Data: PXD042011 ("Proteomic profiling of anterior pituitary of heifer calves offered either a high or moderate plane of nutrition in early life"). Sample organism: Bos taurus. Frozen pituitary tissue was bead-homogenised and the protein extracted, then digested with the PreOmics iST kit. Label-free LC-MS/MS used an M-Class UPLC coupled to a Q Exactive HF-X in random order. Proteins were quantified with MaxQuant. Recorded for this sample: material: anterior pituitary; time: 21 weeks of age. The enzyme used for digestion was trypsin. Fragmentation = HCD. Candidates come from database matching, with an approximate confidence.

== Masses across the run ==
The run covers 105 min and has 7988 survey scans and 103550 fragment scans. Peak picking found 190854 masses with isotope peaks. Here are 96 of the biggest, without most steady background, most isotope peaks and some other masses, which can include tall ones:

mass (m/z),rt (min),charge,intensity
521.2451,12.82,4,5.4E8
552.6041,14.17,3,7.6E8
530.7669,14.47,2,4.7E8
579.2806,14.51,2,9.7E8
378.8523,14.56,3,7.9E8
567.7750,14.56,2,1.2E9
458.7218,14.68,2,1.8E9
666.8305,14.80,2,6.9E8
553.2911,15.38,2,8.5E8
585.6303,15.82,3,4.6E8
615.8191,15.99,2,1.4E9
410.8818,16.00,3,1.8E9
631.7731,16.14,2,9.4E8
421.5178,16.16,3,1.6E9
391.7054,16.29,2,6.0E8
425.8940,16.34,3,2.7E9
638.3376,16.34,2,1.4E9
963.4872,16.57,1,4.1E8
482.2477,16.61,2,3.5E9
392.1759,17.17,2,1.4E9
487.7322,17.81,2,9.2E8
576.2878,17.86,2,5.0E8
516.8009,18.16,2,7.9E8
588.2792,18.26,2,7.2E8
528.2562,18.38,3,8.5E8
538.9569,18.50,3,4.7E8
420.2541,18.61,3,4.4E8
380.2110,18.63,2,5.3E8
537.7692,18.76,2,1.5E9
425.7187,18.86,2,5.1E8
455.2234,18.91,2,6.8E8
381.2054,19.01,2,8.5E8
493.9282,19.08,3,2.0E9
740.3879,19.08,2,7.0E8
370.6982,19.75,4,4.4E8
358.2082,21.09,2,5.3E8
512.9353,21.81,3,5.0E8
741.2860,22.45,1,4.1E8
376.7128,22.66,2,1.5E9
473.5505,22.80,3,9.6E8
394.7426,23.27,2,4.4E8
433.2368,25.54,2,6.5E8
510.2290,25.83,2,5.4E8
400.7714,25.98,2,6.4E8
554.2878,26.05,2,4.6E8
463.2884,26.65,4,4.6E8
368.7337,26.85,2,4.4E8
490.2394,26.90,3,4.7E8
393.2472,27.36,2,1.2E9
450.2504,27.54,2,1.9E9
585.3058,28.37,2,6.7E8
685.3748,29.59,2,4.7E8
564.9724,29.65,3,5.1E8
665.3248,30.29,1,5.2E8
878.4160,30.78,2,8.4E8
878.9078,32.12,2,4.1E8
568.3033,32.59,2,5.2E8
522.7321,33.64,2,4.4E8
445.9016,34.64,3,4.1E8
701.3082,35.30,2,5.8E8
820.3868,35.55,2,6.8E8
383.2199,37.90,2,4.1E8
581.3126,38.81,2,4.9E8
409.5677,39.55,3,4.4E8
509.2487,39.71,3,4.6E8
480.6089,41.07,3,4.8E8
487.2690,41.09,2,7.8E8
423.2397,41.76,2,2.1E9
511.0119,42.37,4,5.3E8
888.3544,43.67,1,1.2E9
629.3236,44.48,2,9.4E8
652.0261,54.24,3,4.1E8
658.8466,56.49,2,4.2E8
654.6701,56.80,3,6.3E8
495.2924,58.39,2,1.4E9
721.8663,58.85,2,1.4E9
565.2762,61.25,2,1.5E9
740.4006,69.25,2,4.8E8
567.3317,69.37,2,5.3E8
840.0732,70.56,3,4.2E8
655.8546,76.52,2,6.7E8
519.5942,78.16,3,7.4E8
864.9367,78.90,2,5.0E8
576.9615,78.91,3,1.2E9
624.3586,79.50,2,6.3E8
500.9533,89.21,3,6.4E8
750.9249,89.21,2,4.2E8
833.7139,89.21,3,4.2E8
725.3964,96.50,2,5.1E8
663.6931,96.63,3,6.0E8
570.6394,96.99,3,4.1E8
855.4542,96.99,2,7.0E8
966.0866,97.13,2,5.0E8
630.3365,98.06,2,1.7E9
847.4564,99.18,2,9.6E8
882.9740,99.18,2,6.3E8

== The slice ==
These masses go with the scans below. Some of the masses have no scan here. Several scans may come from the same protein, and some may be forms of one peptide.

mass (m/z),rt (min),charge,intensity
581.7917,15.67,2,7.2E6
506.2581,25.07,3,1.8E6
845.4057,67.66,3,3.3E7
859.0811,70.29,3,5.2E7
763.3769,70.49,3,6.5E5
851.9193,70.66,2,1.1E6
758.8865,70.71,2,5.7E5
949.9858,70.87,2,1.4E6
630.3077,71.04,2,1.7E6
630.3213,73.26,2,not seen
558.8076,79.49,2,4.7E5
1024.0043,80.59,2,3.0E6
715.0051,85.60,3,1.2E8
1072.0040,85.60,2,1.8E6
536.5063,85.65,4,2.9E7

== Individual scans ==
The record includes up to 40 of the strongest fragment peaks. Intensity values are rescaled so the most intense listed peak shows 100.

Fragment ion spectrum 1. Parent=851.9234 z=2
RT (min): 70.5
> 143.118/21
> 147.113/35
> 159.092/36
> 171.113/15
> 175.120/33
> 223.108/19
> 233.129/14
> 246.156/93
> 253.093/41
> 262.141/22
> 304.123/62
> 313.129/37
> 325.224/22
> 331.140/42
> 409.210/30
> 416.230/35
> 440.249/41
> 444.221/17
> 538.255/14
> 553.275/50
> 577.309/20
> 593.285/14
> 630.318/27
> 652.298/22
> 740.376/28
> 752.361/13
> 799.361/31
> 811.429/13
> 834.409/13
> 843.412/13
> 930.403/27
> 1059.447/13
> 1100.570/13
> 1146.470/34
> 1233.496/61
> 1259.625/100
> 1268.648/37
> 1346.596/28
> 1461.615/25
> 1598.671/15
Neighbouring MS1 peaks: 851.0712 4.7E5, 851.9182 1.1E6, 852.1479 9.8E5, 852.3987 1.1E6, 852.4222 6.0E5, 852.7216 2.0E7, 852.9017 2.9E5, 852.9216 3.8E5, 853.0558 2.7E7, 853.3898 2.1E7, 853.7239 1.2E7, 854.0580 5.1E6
Peak annotations: 1259.625 y11, 246.156 y2, 331.140 b3, 313.129 b3-H2O, 159.092 imm(W), 416.230 a4, 175.120 y1, 630.318 y11²⁺, 444.221 b4, 834.409 y7, 843.412 precursor-NH3²⁺
ID: WSGLPSLQTKDEDAR (0.85); else something else (0.15)
From: Prolactin (PRL, P01239)

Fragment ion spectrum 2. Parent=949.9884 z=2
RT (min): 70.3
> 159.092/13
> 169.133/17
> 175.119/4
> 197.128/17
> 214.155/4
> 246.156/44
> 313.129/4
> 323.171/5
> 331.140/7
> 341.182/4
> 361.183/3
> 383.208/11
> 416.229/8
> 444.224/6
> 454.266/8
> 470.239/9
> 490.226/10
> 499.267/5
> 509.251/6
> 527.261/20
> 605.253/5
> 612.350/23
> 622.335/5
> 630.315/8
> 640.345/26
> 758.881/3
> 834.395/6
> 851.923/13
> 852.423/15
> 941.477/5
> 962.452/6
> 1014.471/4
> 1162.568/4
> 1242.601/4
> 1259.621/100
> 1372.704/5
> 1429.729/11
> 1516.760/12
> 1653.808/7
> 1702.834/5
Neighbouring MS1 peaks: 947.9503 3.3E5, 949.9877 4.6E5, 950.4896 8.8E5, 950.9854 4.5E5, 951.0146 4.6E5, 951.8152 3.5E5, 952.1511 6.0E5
Relative to scan 1, the neutral mass is about 196.13 Da heavier. The peaks in common include that scan's y1, y2, y7, y11 and y11²⁺. Moved by the same mass: that scan's b3 to 527.261 (b5 here), b4 to 640.345 (b6 here).
Peak annotations: 1259.621 y11, 246.156 y2, 640.345 b6, 612.350 a6, 527.261 b5, 197.128 b2, 169.133 a2, 852.423 y15²⁺ iso1, 159.092 imm(W), 851.923 y15²⁺, 1516.760 y14, 383.208 b3, 1429.729 y13, 490.226 y4, 470.239 b4, 630.315 y11²⁺, 1653.808 b15, 331.140 int WSG, 834.395 y7, 444.224 int WSGL, 509.251 b5-H2O, 962.452 y8, 1702.834 y15, 1372.704 y12, 499.267 a5, 941.477 precursor-NH3²⁺, 622.335 b6-H2O, 605.253 y5, 1162.568 y10, 313.129 int WSG-H2O, 1242.601 y11-NH3, 175.119 y1, 758.881 y14²⁺, 361.183 y3
ID: PVWSGLPSLQTKDEDAR (0.99)
From: Prolactin (PRL, P01239)

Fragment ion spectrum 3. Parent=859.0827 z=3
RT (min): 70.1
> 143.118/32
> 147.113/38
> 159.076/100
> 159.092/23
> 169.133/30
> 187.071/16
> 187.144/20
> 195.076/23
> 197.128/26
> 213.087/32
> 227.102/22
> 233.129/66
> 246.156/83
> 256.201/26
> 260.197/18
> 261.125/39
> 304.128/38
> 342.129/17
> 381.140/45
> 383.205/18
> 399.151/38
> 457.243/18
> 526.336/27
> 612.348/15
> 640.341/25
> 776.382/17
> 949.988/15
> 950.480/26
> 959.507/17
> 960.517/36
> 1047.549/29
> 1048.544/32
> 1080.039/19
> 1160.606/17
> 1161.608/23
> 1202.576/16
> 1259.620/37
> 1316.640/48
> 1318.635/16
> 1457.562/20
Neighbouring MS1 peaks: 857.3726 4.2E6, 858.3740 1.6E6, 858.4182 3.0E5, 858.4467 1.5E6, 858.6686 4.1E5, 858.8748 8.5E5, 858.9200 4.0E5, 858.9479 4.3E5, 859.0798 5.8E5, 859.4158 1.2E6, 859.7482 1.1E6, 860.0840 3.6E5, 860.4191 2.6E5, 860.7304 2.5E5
Peak annotations: 246.156 y2, 399.151 b3-H2O, 1259.620 y11, 213.087 b2-H2O, 640.341 int PVWSGL, 159.092 imm(W), 1080.039 y19²⁺, 457.243 int PYPV, 383.205 int PVW, 949.988 y17²⁺
ID: ETE(+57.02)PYPVWSGLPSLQTKDEDAR (0.20); else (+57.02)-ETEPYPVWSGLPSLQTKDEDAR (0.15); else something else (0.65)
From: Prolactin (PRL, P01239), if the peptide is right

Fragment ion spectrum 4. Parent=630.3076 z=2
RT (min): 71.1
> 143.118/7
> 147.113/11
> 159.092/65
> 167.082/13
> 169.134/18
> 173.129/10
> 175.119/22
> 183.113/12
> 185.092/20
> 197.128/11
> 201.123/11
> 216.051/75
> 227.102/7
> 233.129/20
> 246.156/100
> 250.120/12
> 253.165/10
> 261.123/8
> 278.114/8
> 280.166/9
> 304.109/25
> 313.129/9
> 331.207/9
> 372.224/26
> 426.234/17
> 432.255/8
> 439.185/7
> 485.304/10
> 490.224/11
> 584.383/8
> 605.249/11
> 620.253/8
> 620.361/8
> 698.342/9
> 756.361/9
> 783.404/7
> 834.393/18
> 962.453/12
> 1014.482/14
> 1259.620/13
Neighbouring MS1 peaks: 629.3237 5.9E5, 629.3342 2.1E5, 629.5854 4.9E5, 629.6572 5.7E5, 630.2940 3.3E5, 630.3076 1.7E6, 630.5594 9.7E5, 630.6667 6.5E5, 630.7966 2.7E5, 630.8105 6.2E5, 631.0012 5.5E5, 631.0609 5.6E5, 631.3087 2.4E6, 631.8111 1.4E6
Compared with scan 1, the neutral mass is about 443.23 Da lighter. Recurring here: scan 1's y1, y2 and y7.
Peak annotations: 246.156 y2, 175.119 y1, 185.092 b2, 834.393 y7, 426.234 b4, 1014.482 b9, 1259.620 precursor, 167.082 b2-H2O, 962.453 y8, 605.249 y5, 490.224 y4, 280.166 b3-H2O
ID: PSLQTKDEDAR (0.90)
From: Prolactin (PRL, P01239)

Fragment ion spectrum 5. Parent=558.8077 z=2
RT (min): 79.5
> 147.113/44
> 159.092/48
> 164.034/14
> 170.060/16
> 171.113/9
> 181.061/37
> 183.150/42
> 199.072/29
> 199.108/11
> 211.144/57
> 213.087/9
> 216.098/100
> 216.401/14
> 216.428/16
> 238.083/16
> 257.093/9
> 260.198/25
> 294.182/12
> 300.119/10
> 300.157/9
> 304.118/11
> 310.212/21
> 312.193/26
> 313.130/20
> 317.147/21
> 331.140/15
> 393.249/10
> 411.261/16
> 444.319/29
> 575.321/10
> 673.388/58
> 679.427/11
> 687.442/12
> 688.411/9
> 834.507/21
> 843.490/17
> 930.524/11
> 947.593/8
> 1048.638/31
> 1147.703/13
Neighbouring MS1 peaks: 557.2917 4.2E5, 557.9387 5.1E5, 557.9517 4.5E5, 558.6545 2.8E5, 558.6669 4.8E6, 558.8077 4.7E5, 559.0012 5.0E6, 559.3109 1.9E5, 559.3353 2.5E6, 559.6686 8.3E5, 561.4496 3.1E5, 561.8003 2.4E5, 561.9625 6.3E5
Peak annotations: 673.388 y6, 159.092 imm(W), 147.113 y1, 313.130 b3-H2O, 843.490 y8, 411.261 int LPSL, 331.140 b3, 930.524 y9
ID: WSGLPSLQTK (0.99)
From: Prolactin (PRL, P01239)

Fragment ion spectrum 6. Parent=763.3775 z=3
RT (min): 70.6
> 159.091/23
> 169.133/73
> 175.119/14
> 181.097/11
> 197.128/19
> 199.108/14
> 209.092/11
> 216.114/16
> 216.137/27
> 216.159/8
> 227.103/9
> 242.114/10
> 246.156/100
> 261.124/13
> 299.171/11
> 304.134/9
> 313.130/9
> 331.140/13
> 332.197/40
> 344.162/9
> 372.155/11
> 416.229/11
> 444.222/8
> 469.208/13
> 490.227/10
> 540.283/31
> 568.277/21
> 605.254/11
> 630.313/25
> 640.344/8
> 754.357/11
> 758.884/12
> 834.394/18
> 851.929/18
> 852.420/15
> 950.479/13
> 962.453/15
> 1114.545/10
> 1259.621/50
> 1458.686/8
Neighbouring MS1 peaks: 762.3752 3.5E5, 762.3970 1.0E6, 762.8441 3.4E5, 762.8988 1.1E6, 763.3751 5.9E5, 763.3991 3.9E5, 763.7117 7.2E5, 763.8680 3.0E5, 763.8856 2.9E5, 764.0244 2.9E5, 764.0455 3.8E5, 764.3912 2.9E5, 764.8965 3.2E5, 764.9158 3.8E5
Compared with scan 2, this peptide measures about 389.15 Da heavier. The peaks in common include scan 2's y4, y5, y7, y8, y11, y11²⁺, y14²⁺ and y15²⁺.
Peak annotations: 246.156 y2, 169.133 int PV-CO, 1259.621 y11, 630.313 y11²⁺, 159.091 imm(W), 568.277 b5-H2O, 197.128 int PV, 834.394 y7, 851.929 y15²⁺, 962.453 y8, 175.119 y1, 199.108 a2, 331.140 int WSG, 469.208 b4-H2O, 261.124 int PY, 758.884 y14²⁺, 754.357 b6-H2O, 605.254 y5, 209.092 b2-H2O, 181.097 y3²⁺, 372.155 b3-H2O, 490.227 y4, 344.162 y3-NH3, 227.103 b2, 313.130 int WSG-H2O, 640.344 int PVWSGL, 444.222 int WSGL
ID: EPYPVWSGLPSLQTKDEDAR (0.99)
From: Prolactin (PRL, P01239)

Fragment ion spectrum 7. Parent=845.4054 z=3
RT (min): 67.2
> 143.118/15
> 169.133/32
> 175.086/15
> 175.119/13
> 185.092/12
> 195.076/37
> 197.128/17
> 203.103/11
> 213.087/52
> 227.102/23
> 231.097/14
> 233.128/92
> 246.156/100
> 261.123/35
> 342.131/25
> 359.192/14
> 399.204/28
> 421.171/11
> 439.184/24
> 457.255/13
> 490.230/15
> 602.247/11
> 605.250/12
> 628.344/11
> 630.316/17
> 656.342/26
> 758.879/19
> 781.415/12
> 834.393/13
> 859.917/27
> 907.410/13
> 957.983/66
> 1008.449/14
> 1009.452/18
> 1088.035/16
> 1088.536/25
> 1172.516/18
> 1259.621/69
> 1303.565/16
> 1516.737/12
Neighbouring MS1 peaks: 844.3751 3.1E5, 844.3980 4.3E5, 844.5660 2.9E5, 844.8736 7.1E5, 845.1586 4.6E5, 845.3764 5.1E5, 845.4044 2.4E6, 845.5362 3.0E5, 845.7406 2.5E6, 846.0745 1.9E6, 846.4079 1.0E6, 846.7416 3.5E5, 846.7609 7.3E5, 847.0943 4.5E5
Against scan 6, this peptide measures about 246.08 Da heavier. Recurring here: that scan's y1, y2, y4, y5, y7, y11, y11²⁺ and y14²⁺.
Peak annotations: 246.156 y2, 233.128 int PY-CO, 1259.621 y11, 957.983 y17²⁺, 213.087 b2-H2O, 261.123 int PY, 169.133 int PV-CO, 399.204 int PVW(+15.99), 859.917 y15²⁺, 656.342 int PVW(+15.99)SGL, 1088.536 y19²⁺ iso1, 342.131 b3-H2O, 439.184 b4-H2O, 227.102 int EP, 758.879 y14²⁺, 630.316 y11²⁺, 197.128 int PV, 1088.035 y19²⁺, 490.230 y4, 231.097 b2, 175.119 y1, 834.393 y7, 185.092 int PS, 1516.737 y14, 605.250 y5, 203.103 a2, 602.247 b5-H2O
ID: ETEPYPVW(+15.99)SGLPSLQTKDEDAR (0.80); else ETEPYP(+15.99)VWSGLPSLQTKDEDAR (0.05)
From: Prolactin (PRL, P01239)

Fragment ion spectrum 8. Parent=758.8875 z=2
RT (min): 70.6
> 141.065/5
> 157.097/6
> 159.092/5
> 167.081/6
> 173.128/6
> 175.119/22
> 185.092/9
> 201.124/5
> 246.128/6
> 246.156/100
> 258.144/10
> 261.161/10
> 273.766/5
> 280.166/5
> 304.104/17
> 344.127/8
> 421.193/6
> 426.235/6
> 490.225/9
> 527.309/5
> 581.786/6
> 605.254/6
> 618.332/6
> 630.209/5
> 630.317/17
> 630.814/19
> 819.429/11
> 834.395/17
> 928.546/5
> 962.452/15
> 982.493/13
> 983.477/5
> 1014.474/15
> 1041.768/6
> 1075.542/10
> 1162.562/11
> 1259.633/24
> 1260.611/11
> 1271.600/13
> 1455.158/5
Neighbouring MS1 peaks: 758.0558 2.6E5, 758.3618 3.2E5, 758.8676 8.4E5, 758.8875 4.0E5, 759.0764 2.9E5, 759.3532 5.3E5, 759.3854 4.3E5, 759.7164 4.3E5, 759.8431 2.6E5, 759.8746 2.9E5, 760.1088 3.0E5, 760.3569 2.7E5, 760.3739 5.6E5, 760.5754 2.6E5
Compared with scan 1, the neutral mass is about 186.07 Da lighter. Recurring here: scan 1's y1, y2, y7, y11 and y11²⁺. Shifted by that mass: that scan's b4 to 258.144 (b3 here).
Peak annotations: 246.156 y2, 1259.633 y11, 175.119 y1, 630.814 y11²⁺ iso1, 630.317 y11²⁺, 834.395 y7, 962.452 y8, 1271.600 b12, 1162.562 y10, 258.144 b3, 1075.542 y9, 185.092 int PS, 490.225 y4, 581.786 y10²⁺, 157.097 int PS-CO, 167.081 int PS-H2O, 173.128 int SL-CO, 426.235 int PSLQ, 605.254 y5, 201.124 int SL
ID: SGLPSLQTKDEDAR (0.90)
From: Prolactin (PRL, P01239)

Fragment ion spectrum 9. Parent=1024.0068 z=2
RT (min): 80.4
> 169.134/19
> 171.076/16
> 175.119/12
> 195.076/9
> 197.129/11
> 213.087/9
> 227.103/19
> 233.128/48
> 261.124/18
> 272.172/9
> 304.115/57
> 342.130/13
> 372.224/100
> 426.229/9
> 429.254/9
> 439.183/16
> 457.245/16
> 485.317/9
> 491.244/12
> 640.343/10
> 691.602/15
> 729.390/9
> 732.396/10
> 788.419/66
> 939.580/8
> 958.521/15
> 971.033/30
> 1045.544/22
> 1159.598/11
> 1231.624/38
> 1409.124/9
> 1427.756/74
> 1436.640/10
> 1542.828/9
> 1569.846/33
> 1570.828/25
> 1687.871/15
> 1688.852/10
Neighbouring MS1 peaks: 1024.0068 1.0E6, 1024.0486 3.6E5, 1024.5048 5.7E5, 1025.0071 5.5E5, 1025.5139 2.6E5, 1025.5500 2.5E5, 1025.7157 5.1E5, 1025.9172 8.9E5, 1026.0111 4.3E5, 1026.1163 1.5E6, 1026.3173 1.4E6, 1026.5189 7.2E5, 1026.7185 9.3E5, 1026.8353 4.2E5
Peak annotations: 1427.756 y13, 788.419 y7, 1231.624 y11, 1045.544 y10, 439.183 b4-H2O, 457.245 int PYPV, 958.521 y9, 1687.871 y15, 342.130 b3-H2O, 491.244 y4, 640.343 int PVWSGL, 213.087 b2-H2O
ID: ETEPYPVWSGLPSLQTKD (0.90)
From: Prolactin (PRL, P01239)

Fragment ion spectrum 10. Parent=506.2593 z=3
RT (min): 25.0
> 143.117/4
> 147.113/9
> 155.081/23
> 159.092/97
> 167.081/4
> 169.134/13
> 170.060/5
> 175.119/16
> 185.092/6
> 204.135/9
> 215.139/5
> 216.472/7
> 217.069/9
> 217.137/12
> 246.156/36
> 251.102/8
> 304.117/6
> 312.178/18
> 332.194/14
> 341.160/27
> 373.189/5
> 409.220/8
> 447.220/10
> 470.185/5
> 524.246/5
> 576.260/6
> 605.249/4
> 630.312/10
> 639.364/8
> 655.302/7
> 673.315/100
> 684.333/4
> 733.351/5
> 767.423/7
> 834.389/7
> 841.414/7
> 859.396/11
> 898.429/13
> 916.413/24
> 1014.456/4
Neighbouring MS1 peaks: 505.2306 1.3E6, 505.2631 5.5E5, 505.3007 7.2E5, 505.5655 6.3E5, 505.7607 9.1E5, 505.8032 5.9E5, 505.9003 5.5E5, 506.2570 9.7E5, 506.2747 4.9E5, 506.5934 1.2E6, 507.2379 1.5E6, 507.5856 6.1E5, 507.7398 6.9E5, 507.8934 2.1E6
The same neutral mass as scan 8, in a different charge state, but 46 min earlier. Shared peaks include that scan's y1, y2, y5, y7 and y11²⁺.
Peak annotations: 246.156 y2, 175.119 y1, 630.312 y11²⁺, 834.389 y7, 733.351 y6, 605.249 y5
ID: SGLPSLQTKDEDAR (0.90)
From: Prolactin (PRL, P01239)

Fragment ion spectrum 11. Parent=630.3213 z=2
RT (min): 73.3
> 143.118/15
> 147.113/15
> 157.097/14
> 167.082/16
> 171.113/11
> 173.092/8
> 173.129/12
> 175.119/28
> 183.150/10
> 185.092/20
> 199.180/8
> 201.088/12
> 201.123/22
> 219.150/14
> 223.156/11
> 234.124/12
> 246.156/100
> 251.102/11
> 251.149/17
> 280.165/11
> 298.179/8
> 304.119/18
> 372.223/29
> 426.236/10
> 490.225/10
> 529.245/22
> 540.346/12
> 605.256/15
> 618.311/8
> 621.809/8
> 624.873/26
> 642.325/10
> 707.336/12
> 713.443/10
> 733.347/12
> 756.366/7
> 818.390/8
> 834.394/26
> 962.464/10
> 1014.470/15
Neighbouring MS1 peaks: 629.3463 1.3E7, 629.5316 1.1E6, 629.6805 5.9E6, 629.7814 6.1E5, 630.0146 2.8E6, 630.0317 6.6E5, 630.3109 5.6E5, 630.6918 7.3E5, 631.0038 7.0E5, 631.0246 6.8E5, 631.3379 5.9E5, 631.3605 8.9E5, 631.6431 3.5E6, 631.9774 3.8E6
The same precursor as scan 4, but 2 min later. Shared peaks include that scan's b4, b9, y1, y2, y4, y5, y7 and y8.
Peak annotations: 246.156 y2, 175.119 y1, 834.394 y7, 201.123 int SL, 185.092 b2, 167.082 b2-H2O, 605.256 y5, 1014.470 b9, 157.097 a2, 733.347 y6, 173.129 int SL-CO, 280.165 b3-H2O, 490.225 y4, 962.464 y8, 426.236 b4, 621.809 precursor-NH3²⁺, 298.179 b3
ID: PSLQTKDEDAR (0.90)
From: Prolactin (PRL, P01239)

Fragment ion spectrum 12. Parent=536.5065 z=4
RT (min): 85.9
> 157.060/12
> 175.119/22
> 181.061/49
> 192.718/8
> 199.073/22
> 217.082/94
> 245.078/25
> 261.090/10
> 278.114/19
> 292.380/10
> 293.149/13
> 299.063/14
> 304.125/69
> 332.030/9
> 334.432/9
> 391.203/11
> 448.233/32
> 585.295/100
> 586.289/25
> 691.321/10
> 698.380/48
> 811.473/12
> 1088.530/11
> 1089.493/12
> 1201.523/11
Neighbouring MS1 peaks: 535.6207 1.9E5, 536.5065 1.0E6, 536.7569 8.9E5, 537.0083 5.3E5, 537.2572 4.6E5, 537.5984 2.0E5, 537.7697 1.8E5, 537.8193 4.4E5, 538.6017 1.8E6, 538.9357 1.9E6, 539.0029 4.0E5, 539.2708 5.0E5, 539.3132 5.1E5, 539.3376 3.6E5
Peak annotations: 585.295 y4, 217.082 a2, 698.380 y5, 448.233 y3, 245.078 b2, 175.119 y1, 278.114 int YN, 293.149 y4²⁺, 811.473 y6
ID: DEDARYSAFYNLLHC(+57.02)LR (0.90)
From: Prolactin (PRL, P01239)

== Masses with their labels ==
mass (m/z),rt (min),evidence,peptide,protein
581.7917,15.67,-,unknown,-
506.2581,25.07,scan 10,SGLPSLQTKDEDAR,PRL
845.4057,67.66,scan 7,ETEPYPVW(+15.99)SGLPSLQTKDEDAR (site uncertain),PRL
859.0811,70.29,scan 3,ETE(+57.02)PYPVWSGLPSLQTKDEDAR (only a guess),"PRL, if the peptide is right"
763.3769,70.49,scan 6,EPYPVWSGLPSLQTKDEDAR,PRL
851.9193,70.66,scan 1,WSGLPSLQTKDEDAR,PRL
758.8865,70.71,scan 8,SGLPSLQTKDEDAR,PRL
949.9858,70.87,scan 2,PVWSGLPSLQTKDEDAR,PRL
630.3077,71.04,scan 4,PSLQTKDEDAR,PRL
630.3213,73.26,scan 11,PSLQTKDEDAR,PRL
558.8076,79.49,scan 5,WSGLPSLQTK,PRL
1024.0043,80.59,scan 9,ETEPYPVWSGLPSLQTKD,PRL
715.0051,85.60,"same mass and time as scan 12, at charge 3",DEDARYSAFYNLLHC(+57.02)LR,PRL
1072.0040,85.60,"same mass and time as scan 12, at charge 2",DEDARYSAFYNLLHC(+57.02)LR,PRL
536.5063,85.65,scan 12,DEDARYSAFYNLLHC(+57.02)LR,PRL

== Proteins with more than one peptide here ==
- Scans 1, 2, 4, 5, 6, 7, 8, 9, 10, 11 and 12: 9 peptides of Prolactin (PRL, P01239). These scans cover residues 173-206 of its 229 residues. Scan 3 may belong here too.